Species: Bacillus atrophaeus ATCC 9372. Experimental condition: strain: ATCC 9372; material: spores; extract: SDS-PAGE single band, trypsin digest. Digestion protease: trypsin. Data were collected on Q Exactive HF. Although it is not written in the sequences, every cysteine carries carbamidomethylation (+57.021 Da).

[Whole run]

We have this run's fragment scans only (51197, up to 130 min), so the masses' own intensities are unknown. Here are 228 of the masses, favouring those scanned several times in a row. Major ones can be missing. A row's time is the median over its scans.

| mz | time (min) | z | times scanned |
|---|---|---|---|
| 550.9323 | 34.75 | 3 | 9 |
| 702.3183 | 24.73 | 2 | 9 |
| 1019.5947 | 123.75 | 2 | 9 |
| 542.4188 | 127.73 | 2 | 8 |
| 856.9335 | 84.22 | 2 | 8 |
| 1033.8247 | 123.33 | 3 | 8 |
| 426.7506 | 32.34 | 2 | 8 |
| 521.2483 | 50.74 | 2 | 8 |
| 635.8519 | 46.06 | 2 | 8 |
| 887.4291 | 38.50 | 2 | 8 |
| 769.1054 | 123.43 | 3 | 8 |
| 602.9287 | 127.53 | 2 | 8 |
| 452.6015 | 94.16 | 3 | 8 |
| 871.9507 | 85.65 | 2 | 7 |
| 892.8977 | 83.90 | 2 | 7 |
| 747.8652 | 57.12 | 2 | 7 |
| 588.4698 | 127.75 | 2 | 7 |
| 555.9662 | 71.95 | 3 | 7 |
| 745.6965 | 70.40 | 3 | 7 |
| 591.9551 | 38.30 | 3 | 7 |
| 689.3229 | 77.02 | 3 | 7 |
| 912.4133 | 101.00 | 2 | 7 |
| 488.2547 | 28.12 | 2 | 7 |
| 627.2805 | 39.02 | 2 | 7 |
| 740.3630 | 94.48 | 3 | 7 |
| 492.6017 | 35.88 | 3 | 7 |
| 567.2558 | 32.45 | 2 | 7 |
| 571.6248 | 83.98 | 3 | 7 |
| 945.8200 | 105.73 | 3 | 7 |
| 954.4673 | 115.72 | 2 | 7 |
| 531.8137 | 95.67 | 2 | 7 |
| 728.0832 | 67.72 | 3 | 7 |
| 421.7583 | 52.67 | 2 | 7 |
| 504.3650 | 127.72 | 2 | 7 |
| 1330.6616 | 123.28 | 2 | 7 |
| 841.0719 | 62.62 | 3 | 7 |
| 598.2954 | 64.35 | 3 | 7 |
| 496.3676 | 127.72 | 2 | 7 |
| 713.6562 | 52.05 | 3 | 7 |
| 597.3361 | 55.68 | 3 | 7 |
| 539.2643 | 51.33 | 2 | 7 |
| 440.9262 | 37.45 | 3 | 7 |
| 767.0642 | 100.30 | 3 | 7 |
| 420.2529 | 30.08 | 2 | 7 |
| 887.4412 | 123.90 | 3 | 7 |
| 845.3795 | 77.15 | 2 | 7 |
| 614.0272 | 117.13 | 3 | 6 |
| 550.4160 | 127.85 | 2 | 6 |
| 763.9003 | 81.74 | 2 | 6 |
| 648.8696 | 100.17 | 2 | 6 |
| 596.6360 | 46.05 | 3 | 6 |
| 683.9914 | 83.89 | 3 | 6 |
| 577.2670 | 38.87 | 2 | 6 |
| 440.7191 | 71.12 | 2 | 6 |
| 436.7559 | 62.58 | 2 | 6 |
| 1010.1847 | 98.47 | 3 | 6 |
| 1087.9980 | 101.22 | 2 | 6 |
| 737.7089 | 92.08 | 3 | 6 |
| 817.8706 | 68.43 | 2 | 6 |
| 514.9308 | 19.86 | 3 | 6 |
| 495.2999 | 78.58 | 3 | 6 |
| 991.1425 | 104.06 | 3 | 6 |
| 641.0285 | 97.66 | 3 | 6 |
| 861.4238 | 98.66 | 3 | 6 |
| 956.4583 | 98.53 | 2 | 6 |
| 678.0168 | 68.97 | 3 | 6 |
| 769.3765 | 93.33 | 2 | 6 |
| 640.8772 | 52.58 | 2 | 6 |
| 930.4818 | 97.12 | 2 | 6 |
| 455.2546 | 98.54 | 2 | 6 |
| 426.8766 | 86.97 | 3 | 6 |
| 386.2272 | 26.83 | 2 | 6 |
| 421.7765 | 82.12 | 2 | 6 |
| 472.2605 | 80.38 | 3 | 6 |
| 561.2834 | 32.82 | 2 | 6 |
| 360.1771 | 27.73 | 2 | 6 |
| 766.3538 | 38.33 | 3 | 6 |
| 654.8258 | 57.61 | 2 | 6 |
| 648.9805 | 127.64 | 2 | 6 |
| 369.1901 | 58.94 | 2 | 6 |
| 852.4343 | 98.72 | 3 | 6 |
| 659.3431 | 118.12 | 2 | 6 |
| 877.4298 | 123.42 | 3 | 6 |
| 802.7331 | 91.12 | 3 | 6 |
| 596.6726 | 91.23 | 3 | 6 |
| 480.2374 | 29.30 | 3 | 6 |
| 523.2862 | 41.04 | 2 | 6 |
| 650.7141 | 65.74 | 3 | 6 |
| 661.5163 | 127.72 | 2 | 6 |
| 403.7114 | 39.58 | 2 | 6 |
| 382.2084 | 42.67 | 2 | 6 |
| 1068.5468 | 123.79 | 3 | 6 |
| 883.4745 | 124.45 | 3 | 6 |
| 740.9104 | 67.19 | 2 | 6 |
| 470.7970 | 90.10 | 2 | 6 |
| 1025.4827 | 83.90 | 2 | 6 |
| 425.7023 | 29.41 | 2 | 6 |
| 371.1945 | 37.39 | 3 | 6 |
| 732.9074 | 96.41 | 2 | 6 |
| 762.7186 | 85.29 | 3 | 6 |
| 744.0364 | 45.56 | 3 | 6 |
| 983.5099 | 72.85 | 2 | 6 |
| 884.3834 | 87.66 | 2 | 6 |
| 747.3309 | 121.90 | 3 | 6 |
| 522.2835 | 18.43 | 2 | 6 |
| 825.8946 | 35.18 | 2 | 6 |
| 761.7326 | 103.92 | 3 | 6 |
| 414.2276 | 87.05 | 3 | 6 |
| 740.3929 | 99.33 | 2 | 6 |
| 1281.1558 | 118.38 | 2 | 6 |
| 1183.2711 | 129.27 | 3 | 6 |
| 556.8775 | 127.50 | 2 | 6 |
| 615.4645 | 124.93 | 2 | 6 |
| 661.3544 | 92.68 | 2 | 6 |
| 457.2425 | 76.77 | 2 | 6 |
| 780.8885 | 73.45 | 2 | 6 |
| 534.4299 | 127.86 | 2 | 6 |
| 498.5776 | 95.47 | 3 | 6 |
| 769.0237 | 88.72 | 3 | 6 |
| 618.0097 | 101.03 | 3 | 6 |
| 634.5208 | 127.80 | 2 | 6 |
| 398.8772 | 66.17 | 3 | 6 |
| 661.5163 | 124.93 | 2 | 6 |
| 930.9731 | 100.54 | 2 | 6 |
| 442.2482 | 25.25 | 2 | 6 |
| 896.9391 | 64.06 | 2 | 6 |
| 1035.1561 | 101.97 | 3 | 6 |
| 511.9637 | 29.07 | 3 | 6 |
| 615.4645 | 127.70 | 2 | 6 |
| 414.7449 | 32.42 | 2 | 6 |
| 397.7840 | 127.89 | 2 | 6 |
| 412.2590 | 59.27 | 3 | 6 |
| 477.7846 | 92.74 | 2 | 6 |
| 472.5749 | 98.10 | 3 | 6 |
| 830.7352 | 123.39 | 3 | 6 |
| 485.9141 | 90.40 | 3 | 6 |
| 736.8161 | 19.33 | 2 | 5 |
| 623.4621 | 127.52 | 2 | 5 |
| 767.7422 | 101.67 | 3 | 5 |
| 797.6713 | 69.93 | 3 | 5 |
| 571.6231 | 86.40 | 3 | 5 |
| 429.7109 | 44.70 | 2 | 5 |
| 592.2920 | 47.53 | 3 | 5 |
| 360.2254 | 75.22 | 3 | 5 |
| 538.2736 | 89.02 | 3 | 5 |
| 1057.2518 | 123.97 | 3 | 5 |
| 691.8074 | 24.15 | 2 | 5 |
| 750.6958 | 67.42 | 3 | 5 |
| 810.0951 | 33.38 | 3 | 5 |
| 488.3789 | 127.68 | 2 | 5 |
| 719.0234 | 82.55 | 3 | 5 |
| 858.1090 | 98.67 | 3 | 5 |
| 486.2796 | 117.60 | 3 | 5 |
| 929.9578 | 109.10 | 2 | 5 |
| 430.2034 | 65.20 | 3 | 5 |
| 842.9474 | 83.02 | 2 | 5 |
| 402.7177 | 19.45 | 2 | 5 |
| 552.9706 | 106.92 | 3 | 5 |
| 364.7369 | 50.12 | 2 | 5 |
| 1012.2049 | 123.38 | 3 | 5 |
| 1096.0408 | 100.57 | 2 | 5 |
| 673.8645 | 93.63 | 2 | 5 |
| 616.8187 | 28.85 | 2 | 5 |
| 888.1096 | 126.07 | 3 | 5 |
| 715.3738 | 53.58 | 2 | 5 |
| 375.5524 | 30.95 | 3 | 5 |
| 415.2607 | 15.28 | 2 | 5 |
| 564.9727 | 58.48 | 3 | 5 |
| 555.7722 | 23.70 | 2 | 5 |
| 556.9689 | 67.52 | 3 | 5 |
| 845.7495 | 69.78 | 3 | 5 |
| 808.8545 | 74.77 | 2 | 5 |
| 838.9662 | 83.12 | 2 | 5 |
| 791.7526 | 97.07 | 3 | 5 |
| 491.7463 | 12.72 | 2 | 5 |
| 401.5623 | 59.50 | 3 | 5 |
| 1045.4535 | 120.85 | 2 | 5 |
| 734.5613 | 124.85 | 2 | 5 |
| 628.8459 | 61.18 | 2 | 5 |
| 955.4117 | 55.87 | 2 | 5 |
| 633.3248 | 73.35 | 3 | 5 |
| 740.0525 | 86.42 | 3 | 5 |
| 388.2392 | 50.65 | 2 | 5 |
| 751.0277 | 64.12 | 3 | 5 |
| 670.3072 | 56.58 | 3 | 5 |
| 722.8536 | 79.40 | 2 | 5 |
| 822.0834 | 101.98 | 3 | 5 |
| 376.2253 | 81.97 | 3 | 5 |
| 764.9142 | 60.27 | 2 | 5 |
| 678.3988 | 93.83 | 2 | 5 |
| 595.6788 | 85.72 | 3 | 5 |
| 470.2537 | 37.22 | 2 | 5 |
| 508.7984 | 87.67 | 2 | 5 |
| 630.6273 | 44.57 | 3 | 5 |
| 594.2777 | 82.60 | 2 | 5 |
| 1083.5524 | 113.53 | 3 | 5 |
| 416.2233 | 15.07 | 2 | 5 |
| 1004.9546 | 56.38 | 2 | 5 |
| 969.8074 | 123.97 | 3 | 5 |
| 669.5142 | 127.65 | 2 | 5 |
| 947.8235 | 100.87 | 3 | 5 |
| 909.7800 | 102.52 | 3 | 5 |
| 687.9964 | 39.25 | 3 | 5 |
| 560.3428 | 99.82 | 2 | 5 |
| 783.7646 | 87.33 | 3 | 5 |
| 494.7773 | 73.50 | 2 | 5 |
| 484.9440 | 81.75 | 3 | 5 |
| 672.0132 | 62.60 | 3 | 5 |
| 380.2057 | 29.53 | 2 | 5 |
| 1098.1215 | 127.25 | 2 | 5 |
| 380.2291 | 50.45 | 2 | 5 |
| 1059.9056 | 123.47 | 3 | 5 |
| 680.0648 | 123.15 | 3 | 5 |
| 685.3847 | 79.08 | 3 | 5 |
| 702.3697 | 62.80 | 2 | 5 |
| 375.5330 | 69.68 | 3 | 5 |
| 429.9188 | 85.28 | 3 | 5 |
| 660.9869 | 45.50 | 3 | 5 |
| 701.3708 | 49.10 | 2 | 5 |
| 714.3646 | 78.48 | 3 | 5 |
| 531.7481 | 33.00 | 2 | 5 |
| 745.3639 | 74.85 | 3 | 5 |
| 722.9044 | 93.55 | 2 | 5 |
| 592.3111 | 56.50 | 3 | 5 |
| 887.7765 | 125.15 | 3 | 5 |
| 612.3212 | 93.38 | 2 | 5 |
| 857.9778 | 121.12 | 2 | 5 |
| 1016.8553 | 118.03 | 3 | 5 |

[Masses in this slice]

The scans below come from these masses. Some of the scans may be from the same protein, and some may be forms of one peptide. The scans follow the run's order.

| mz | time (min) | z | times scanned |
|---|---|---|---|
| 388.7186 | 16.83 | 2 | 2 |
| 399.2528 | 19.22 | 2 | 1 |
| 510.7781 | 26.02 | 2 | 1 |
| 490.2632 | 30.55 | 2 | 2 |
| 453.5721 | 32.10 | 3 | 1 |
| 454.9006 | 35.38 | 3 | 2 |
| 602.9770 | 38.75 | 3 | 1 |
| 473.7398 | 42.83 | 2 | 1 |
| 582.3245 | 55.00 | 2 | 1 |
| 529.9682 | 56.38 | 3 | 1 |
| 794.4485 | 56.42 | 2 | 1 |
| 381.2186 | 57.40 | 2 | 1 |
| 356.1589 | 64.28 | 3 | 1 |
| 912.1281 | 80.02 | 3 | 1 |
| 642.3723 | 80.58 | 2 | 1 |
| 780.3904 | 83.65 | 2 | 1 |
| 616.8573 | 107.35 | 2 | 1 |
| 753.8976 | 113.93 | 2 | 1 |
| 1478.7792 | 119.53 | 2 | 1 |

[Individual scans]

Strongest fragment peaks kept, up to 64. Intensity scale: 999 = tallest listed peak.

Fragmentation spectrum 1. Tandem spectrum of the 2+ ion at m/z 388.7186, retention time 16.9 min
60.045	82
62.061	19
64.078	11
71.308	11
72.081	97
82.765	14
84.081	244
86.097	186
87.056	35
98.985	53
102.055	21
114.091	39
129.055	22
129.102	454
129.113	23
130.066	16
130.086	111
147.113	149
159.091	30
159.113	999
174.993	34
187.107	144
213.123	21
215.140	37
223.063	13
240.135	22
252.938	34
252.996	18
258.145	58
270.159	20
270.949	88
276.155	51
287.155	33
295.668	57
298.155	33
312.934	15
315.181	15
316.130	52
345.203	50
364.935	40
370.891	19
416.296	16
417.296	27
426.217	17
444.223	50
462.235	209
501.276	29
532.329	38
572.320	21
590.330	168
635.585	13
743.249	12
Peak annotations: no assignments
Top hit: unidentified

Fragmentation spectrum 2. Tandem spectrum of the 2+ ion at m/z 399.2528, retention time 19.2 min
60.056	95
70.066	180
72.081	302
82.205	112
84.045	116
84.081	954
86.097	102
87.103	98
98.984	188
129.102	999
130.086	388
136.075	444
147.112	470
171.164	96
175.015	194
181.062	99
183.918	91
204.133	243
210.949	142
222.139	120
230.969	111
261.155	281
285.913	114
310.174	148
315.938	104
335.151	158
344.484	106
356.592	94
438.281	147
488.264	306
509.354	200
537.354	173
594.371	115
Peak annotations: 70.066 is imm(P) | 72.081 is imm(V) | 84.081 is imm(K-NH3) | 86.097 is imm(L/I) | 129.102 is y1-H2O | 130.086 is y1-NH3 | 147.112 is y1 | 204.133 is y2 | 261.155 is y3 | 438.281 is b4 | 509.354 is a5 | 537.354 is b5 | 594.371 is b6
Top hit: RIPAVGGK (prob. 99%)
From: 1-deoxy-D-xylulose-5-phosphate synthase (dxs, A0ABM5LYT8)

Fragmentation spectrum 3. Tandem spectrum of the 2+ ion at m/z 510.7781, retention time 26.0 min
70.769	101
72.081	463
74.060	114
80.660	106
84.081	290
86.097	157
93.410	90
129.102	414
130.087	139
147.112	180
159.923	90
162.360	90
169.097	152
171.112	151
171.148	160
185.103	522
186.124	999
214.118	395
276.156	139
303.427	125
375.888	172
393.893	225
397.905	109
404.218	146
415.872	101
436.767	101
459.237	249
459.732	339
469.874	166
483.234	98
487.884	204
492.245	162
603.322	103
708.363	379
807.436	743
Peak annotations: 72.081 is imm(V) | 84.081 is imm(K-NH3) | 129.102 is y1-H2O | 130.087 is y1-NH3 | 147.112 is y1 | 186.124 is a2 | 214.118 is b2 | 276.156 is y2 | 404.218 is y6^2 | 708.363 is y5 | 807.436 is y6
Top hit: NVVFREEK (prob. 99%)
From: DNA 3'-5' helicase IV (BATR1942_14680, A0ABN3ZG60)

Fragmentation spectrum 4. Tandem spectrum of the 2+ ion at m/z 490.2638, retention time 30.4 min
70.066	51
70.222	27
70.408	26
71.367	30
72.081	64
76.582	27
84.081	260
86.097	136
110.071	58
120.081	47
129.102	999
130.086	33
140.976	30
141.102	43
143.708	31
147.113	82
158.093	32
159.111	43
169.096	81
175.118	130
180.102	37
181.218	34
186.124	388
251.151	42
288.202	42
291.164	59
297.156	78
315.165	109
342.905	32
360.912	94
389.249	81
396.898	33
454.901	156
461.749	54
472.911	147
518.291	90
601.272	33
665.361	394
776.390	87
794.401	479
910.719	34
Peak annotations: 84.081 is imm(K-NH3) | 86.097 is imm(L/I) | 120.081 is imm(F) | 158.093 is y1-NH3 | 169.096 is b2-NH3 | 175.118 is y1 | 186.124 is b2 | 288.202 is y2 | 297.156 is b3-H2O | 315.165 is b3 | 389.249 is y3 | 461.749 is y7^2 | 518.291 is y4 | 665.361 is y5 | 776.390 is y6-H2O | 794.401 is y6
Top hit: GKEFETLR (prob. 99%)
From: 1-deoxy-D-xylulose-5-phosphate synthase (dxs, A0ABM5LYT8)

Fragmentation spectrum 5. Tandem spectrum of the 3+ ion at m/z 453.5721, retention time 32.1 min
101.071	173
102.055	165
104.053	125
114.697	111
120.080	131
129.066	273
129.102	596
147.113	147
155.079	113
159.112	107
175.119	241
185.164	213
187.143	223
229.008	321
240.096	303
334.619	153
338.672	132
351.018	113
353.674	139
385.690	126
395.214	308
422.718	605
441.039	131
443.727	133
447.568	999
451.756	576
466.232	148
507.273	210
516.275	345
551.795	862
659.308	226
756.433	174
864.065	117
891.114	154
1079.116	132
Peak annotations: 101.071 is a1 | 102.055 is imm(E) | 175.119 is y1 | 240.096 is b2-NH3 | 338.672 is y5^2 | 395.214 is y6^2 | 447.568 is precursor-H2O^3 | 451.756 is y7^2 | 507.273 is y8-H2O^2 | 516.275 is y8^2 | 551.795 is y9^2 | 659.308 is y5-NH3
Top hit: QQAEILSERER (prob. 99%)
From: DNA 3'-5' helicase IV (BATR1942_14680, A0ABN3ZG60)

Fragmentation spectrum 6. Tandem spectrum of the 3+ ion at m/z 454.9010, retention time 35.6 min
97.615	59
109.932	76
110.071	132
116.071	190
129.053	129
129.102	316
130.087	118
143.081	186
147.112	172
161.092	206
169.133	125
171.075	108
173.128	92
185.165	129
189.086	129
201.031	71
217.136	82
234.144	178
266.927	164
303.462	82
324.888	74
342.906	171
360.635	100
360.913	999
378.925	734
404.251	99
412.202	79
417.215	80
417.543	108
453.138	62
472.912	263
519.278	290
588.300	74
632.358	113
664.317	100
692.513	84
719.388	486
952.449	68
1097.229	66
Peak annotations: no assignments
Top hit: no reliable match

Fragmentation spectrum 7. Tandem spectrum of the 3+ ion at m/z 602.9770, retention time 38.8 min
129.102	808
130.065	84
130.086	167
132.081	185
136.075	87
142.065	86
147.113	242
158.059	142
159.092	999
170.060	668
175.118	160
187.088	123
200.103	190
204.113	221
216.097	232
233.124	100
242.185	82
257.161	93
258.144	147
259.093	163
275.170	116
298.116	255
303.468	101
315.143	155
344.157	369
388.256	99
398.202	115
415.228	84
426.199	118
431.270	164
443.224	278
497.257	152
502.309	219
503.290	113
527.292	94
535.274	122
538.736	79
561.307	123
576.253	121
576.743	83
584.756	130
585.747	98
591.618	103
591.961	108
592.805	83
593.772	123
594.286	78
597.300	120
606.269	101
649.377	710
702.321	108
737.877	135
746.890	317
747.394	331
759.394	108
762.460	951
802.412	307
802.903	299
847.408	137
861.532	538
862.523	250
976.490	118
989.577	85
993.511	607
Peak annotations: 129.102 is y1-H2O | 130.086 is y1-NH3 | 147.113 is y1 | 159.092 is imm(W) | 257.161 is y2-H2O | 258.144 is y2-NH3 | 275.170 is y2 | 298.116 is b2-NH3 | 315.143 is b2 | 388.256 is y3 | 497.257 is y8^2 | 503.290 is y4 | 561.307 is y9^2 | 597.300 is precursor-NH3^3 | 737.877 is y12-H2O^2 | 746.890 is y12^2 | 747.394 is y12^2 M+1 | 759.394 is y6 | 802.412 is y13-NH3^2 | 976.490 is y8-NH3 | 993.511 is y8
Top hit: WQEEIKPHQQDLQK (prob. 99%)
From: YtxH domain-containing protein (BATR1942_02625, A0ABM5LUE9)
Probable second peptide in the scan: SGAQVIFAQKR, charge 2, m/z 602.84; its peaks: 175.118 is y1 | 216.097 is b3 | 344.157 is b4 | 431.270 is y3 | 443.224 is b5 | 502.309 is y4 | 649.377 is y5 | 762.460 is y6 | 861.532 is y7

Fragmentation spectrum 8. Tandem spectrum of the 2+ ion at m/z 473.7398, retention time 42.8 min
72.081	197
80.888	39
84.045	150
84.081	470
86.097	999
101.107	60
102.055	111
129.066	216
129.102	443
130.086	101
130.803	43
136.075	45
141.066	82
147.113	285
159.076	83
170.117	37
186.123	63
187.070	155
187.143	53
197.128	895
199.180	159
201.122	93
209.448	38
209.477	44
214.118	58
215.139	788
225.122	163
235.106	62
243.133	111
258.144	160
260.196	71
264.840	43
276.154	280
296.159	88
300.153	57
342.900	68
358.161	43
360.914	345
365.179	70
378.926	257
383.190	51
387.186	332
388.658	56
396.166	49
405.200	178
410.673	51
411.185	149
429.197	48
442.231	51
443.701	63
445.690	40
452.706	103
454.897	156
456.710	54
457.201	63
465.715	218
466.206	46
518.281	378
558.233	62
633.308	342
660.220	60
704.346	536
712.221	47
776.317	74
Peak annotations: 84.045 is imm(E-H2O) | 84.081 is imm(K-NH3) | 86.097 is imm(L/I) | 101.107 is imm(K) | 102.055 is a1 | 129.102 is y1-H2O | 130.086 is y1-NH3 | 147.113 is y1 | 159.076 is int AD-CO | 187.070 is int AD | 215.139 is a2 | 225.122 is b2-H2O | 243.133 is b2 | 258.144 is y2-H2O | 276.154 is y2 | 296.159 is b3-H2O | 300.153 is int IAD | 358.161 is int DIE | 387.186 is y3-H2O | 405.200 is y3 | 411.185 is b4-H2O | 429.197 is b4 | 518.281 is y4 | 633.308 is y5 | 704.346 is y6
Top hit: EIADIEEK (prob. 99%)
From: YtxH domain-containing protein (BATR1942_02625, A0ABM5LUE9)

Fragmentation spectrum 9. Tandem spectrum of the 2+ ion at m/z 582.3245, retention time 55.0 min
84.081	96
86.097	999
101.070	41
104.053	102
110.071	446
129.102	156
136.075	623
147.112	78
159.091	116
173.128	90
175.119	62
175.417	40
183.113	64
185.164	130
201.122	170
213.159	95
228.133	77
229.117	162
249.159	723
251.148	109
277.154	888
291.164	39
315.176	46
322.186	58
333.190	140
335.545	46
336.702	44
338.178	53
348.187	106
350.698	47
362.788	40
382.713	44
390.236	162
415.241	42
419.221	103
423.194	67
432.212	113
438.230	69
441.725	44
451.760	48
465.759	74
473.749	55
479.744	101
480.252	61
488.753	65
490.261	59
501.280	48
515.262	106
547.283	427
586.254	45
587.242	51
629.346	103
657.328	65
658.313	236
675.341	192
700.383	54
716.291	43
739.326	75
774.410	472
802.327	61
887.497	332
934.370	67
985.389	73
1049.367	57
Peak annotations: 84.081 is imm(K-NH3) | 86.097 is imm(L/I) | 101.070 is imm(Q) | 129.102 is y1-H2O | 136.075 is imm(Y) | 147.112 is y1 | 185.164 is int IV-CO | 213.159 is int IV | 228.133 is int VQ | 249.159 is a2 | 277.154 is b2 | 291.164 is y3 | 338.178 is y8^2 | 348.187 is y4 | 390.236 is b3 | 419.221 is y5 | 490.261 is y6 | 547.283 is y7 | 657.328 is y8-H2O | 658.313 is y8-NH3 | 675.341 is y8 | 774.410 is y9 | 887.497 is y10
Top hit: YLIVQGAAGSGK (prob. 99%)
From: DNA 3'-5' helicase IV (BATR1942_14680, A0ABN3ZG60)

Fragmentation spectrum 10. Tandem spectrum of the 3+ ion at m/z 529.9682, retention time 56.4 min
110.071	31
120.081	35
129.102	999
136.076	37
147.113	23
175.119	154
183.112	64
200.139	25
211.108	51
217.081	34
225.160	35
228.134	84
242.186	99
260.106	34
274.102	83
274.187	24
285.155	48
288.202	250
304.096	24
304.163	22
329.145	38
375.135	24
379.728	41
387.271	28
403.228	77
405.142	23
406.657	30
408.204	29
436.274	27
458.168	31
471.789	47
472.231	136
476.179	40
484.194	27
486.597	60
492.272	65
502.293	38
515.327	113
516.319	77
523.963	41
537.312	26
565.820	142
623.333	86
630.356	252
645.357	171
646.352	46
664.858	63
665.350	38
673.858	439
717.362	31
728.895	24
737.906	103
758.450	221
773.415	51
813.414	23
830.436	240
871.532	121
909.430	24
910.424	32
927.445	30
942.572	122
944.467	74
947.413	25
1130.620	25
Peak annotations: 175.119 is y1 | 217.081 is int TD | 225.160 is b2-NH3 | 242.186 is b2 | 260.106 is int GMA | 274.102 is int TDG | 274.187 is y2 | 304.096 is int DGM | 375.135 is int DGMA | 379.728 is y6^2 | 387.271 is y3 | 405.142 is int TDGM | 436.274 is y7^2 | 471.789 is y8^2 | 492.272 is y13^3 | 515.327 is y4 | 523.963 is precursor-H2O^3 | 537.312 is y9^2 | 565.820 is y10^2 | 623.333 is y11^2 | 630.356 is y5 | 664.858 is y12-H2O^2 | 665.350 is y12-NH3^2 | 673.858 is y12^2 | 717.362 is b7 | 728.895 is y13-H2O^2 | 737.906 is y13^2 | 758.450 is y6 | 813.414 is b8-NH3 | 830.436 is b8 | 871.532 is y7 | 942.572 is y8
Top hit: LKTDGMALKDQLVR (prob. 99%)
From: YtxH domain-containing protein (BATR1942_02625, A0ABM5LUE9)
Probable second peptide in the scan: LNGQEIDLR, charge 2, m/z 529.28; its peaks: 228.134 is b2 | 285.155 is b3 | 288.202 is y2 | 403.228 is y3 | 645.357 is y5 | 773.415 is y6

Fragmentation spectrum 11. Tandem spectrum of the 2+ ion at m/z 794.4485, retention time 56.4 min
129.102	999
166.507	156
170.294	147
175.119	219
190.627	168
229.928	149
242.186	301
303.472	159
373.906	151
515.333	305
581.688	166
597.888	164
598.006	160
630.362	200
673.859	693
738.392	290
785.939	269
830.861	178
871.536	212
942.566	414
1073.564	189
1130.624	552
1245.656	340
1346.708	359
The same neutral mass as scan 10, in a different charge state and at about the same time. Shared peaks include that scan's b2, y1, y4, y5, y7, y8 and y12^2.
Peak annotations: 175.119 is y1 | 242.186 is b2 | 515.333 is y4 | 630.362 is y5 | 673.859 is y12^2 | 785.939 is precursor-NH3^2 | 871.536 is y7 | 942.566 is y8 | 1073.564 is b10 | 1130.624 is y10 | 1245.656 is y11 | 1346.708 is y12
Top hit: LKTDGMALKDQLVR (prob. 99%)
From: YtxH domain-containing protein (BATR1942_02625, A0ABM5LUE9)

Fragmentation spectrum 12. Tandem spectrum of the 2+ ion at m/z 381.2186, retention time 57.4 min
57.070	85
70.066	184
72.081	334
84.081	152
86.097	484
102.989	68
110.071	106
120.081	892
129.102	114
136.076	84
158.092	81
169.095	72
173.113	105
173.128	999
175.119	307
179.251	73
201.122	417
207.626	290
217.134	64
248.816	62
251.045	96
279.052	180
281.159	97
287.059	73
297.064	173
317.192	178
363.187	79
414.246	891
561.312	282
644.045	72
Peak annotations: 70.066 is imm(P) | 86.097 is imm(L/I) | 120.081 is imm(F) | 158.092 is y1-NH3 | 169.095 is int PA | 173.128 is a2 | 175.119 is y1 | 201.122 is b2 | 207.626 is y4^2 | 281.159 is y5^2 | 317.192 is y3 | 414.246 is y4 | 561.312 is y5
Top hit: SLFPAAR (prob. 98%)
From: DNA 3'-5' helicase IV (BATR1942_14680, A0ABN3ZG60)

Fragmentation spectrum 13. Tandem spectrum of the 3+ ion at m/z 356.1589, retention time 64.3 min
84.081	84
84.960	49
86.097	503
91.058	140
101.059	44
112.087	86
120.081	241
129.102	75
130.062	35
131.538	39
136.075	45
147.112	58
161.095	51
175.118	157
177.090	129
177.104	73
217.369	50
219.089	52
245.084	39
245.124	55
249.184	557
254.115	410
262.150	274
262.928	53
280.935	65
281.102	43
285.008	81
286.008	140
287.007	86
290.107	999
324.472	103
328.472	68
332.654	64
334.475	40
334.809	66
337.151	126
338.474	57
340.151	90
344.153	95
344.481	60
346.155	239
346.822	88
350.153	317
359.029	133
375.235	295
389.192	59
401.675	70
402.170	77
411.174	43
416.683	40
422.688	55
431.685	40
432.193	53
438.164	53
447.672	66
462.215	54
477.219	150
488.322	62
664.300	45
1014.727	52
Peak annotations: no assignments
Top hit: unidentified

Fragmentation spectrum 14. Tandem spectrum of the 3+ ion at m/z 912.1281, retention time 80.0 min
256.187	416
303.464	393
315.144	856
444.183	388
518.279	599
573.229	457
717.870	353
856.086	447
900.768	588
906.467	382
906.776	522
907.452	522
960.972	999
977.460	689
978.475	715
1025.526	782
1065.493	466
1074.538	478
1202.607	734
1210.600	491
Relative to scan 7, the neutral mass is about 927.45 Da heavier. The peaks in common include that scan's b2. Shifted by that mass, divided by the ion's charge: that scan's y2 to 1202.607 (y10 here), y8^2 to 960.972 (y16^2 here), y12^2 to 1210.600 (y20^2 here).
Peak annotations: 315.144 is b2 | 444.183 is b3 | 518.279 is y4 | 573.229 is b4 | 906.467 is precursor-NH3^3 | 960.972 is y16^2 | 1074.538 is y9 | 1202.607 is y10 | 1210.600 is y20^2
Top hit: WQEEIKPHQQDLQKEIADIEEK (prob. 90%)
From: YtxH domain-containing protein (BATR1942_02625, A0ABM5LUE9)

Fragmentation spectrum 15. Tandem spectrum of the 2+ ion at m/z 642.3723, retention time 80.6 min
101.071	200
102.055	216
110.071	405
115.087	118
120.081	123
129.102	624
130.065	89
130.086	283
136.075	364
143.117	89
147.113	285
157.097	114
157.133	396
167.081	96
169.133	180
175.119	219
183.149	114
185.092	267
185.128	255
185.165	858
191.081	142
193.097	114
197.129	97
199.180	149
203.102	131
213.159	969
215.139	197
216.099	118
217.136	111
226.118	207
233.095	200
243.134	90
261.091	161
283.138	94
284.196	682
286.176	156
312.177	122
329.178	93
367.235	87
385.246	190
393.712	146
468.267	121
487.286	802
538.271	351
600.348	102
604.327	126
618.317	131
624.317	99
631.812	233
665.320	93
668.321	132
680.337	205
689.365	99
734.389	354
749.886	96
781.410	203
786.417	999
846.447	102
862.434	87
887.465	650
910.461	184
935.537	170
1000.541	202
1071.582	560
Peak annotations: 129.102 is y1-H2O | 130.086 is y1-NH3 | 147.113 is y1 | 157.097 is int VG | 157.133 is int AI-CO | 169.133 is int PV-CO | 185.128 is int AI | 185.165 is a2 | 197.129 is int PV | 213.159 is b2 | 215.139 is int IT | 284.196 is b3 | 286.176 is int AIT | 385.246 is int VAIT | 393.712 is y8^2 | 487.286 is y5 | 689.365 is y7 | 786.417 is y8 | 887.465 is y9 | 1000.541 is y10 | 1071.582 is y11
Top hit: IVAITPAMPVGSK (prob. 99%)
From: 1-deoxy-D-xylulose-5-phosphate synthase (dxs, A0ABM5LYT8)

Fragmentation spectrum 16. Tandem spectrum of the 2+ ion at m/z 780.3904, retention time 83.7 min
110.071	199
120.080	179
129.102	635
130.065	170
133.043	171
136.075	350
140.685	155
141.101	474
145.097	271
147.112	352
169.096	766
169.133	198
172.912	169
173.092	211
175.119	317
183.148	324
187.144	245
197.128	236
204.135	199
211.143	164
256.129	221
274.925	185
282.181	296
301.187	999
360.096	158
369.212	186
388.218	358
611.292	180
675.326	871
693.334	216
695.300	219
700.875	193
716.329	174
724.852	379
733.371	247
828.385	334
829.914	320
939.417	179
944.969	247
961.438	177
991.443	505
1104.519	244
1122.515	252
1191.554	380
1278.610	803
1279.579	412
Peak annotations: 129.102 is y1-H2O | 136.075 is imm(Y) | 141.101 is a2 | 147.112 is y1 | 169.096 is b2 | 183.148 is int PI-CO | 204.135 is y2 | 211.143 is int PI | 282.181 is b3 | 301.187 is y3 | 369.212 is b4 | 388.218 is y4 | 828.385 is y7 | 991.443 is y8 | 1104.519 is y9 | 1191.554 is y10 | 1278.610 is y11
Top hit: APISSLYYNYSPGK (prob. 99%)
From: DNA 3'-5' helicase IV (BATR1942_14680, A0ABN3ZG60)

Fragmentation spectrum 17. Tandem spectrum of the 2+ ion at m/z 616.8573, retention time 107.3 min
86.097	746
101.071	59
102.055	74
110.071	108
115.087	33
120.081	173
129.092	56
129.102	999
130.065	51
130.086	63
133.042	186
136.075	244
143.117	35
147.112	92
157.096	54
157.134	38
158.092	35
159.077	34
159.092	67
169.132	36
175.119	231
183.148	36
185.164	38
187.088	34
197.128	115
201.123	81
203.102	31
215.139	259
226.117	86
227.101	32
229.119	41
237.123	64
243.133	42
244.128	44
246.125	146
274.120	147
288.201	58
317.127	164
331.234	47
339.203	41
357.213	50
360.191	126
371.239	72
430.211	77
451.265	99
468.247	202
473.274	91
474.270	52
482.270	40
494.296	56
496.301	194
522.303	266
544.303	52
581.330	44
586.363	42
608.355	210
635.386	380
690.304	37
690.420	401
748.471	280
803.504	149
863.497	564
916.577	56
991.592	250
Peak annotations: 86.097 is imm(L/I) | 129.102 is a2 | 130.086 is y1-NH3 | 133.042 is imm(C(cam)) | 136.075 is imm(Y) | 147.112 is y1 | 157.096 is b2 | 201.123 is y2-NH3 | 317.127 is b3 | 331.234 is y3 | 360.191 is int PVY | 430.211 is b4 | 473.274 is int IPVY | 494.296 is y4 | 690.420 is y6 | 803.504 is y7 | 916.577 is y8
Top hit: GVCLIPVYLAK (prob. 99%)
From: DNA 3'-5' helicase IV (BATR1942_14680, A0ABN3ZG60)

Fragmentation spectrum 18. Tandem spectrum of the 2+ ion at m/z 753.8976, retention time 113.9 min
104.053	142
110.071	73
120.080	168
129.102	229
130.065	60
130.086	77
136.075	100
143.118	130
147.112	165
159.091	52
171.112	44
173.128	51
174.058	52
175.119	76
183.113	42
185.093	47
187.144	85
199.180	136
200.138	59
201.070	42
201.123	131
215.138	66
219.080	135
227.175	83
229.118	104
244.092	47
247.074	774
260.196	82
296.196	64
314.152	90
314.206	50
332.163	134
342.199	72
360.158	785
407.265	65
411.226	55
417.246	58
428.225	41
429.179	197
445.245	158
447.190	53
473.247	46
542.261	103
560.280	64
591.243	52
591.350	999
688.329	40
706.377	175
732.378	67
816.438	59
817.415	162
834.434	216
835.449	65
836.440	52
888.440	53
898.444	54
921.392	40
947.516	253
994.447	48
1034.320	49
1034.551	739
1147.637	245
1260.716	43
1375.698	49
Peak annotations: 104.053 is imm(M) | 120.080 is imm(F) | 129.102 is y1-H2O | 130.086 is y1-NH3 | 147.112 is y1 | 173.128 is int LS-CO | 183.113 is int LS-H2O | 185.093 is int PS | 199.180 is int LL-CO | 201.123 is int LS | 219.080 is a2 | 227.175 is int LL | 229.118 is int DL | 244.092 is int QD | 247.074 is b2 | 260.196 is y2 | 296.196 is int LLS-H2O | 314.206 is int LLS | 332.163 is a3 | 342.199 is int DLL | 360.158 is b3 | 407.265 is y3 | 445.245 is a4 | 447.190 is int DPSF | 473.247 is b4 | 542.261 is b5-H2O | 560.280 is b5 | 591.350 is y5 | 706.377 is y6 | 817.415 is y7-NH3 | 834.434 is y7 | 947.516 is y8 | 1034.551 is y9 | 1147.637 is y10 | 1260.716 is y11
Top hit: MDLLSIQDPSFLK (prob. 99%)
From: 1-deoxy-D-xylulose-5-phosphate synthase (dxs, A0ABM5LYT8)

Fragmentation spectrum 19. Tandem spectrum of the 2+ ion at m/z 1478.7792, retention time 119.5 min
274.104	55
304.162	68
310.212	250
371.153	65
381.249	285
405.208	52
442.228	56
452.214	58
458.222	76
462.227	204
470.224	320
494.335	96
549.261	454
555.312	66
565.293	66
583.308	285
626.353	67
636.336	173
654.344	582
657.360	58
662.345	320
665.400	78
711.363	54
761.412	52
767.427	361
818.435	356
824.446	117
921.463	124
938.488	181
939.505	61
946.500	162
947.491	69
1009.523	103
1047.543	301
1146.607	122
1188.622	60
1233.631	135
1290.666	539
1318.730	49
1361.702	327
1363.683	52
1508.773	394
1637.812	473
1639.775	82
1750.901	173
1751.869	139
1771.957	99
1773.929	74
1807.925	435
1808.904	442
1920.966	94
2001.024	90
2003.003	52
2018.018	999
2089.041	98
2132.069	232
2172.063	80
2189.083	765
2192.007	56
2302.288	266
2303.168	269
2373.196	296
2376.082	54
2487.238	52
Peak annotations: 274.104 is b3 | 304.162 is y2 | 310.212 is int PVI | 371.153 is b4 | 381.249 is int PVIA | 405.208 is y3 | 442.228 is a5 | 452.214 is b5-H2O | 462.227 is y4 | 470.224 is b5 | 494.335 is int PVIAI | 549.261 is y5 | 555.312 is a6 | 565.293 is b6-H2O | 583.308 is b6 | 626.353 is a7 | 636.336 is b7-H2O | 654.344 is b7 | 657.360 is int PLGLEF | 662.345 is y6 | 761.412 is y7 | 767.427 is b8 | 818.435 is y8 | 824.446 is b9 | 921.463 is b10-NH3 | 938.488 is b10 | 946.500 is y9 | 1009.523 is y20^2 | 1047.543 is y10 | 1146.607 is y11 | 1188.622 is b13-NH3 | 1233.631 is y12 | 1290.666 is y13 | 1318.730 is b14 | 1361.702 is y14 | 1508.773 is y15 | 1637.812 is y16 | 1750.901 is y17 | 1807.925 is y18 | 1920.966 is y19 | 2001.024 is y20-NH3 | 2018.018 is y20 | 2132.069 is y21 | 2172.063 is y22-NH3 | 2189.083 is y22 | 2373.196 is y24
Top hit: SGEPVIAIGNPLGLEFAGSVTQGVISGTER isolated at M+1 (prob. 90%)
From: Membrane serine protease Do (BATR1942_18270, A0ABN3ZEK9)

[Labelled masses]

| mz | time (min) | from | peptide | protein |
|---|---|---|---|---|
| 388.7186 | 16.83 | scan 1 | unknown | - |
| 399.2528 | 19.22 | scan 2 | RIPAVGGK | dxs |
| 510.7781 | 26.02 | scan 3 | NVVFREEK | DNA 3'-5' helicase IV (A0ABN3ZG60) |
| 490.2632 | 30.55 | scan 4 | GKEFETLR | dxs |
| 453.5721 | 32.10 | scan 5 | QQAEILSERER | DNA 3'-5' helicase IV (A0ABN3ZG60) |
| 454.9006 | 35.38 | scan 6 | unknown | - |
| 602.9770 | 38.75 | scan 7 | WQEEIKPHQQDLQK | YtxH domain-containing protein (A0ABM5LUE9) |
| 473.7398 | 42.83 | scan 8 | EIADIEEK | YtxH domain-containing protein (A0ABM5LUE9) |
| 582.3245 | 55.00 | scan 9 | YLIVQGAAGSGK | DNA 3'-5' helicase IV (A0ABN3ZG60) |
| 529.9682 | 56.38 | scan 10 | LKTDGMALKDQLVR | YtxH domain-containing protein (A0ABM5LUE9) |
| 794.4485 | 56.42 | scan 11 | LKTDGMALKDQLVR | YtxH domain-containing protein (A0ABM5LUE9) |
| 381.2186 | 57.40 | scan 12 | SLFPAAR | DNA 3'-5' helicase IV (A0ABN3ZG60) |
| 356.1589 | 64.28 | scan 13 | unknown | - |
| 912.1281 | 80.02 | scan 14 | WQEEIKPHQQDLQKEIADIEEK | YtxH domain-containing protein (A0ABM5LUE9) |
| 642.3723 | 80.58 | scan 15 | IVAITPAMPVGSK | dxs |
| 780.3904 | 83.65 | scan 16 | APISSLYYNYSPGK | DNA 3'-5' helicase IV (A0ABN3ZG60) |
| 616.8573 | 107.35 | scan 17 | GVCLIPVYLAK | DNA 3'-5' helicase IV (A0ABN3ZG60) |
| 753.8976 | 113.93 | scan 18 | MDLLSIQDPSFLK | dxs |
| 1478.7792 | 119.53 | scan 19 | SGEPVIAIGNPLGLEFAGSVTQGVISGTER isolated at M+1 | Membrane serine protease Do (A0ABN3ZEK9) |

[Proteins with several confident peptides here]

- Scans 2, 4, 15 and 18: 4 peptides of 1-deoxy-D-xylulose-5-phosphate synthase (dxs, A0ABM5LYT8). These scans cover residues 1-13, 84-91, 210-217 and 336-348 of its 633 residues.
- Scans 3, 5, 9, 12, 16 and 17: 6 peptides of DNA 3'-5' helicase IV (BATR1942_14680, A0ABN3ZG60). These scans cover residues 70-80, 139-152, 228-239, 361-368, 561-567 and 703-713 of its 773 residues.
- Scans 7, 8, 10, 11 and 14: 4 peptides of YtxH domain-containing protein (BATR1942_02625, A0ABM5LUE9). These scans cover residues 51-64 and 87-108 of its 118 residues.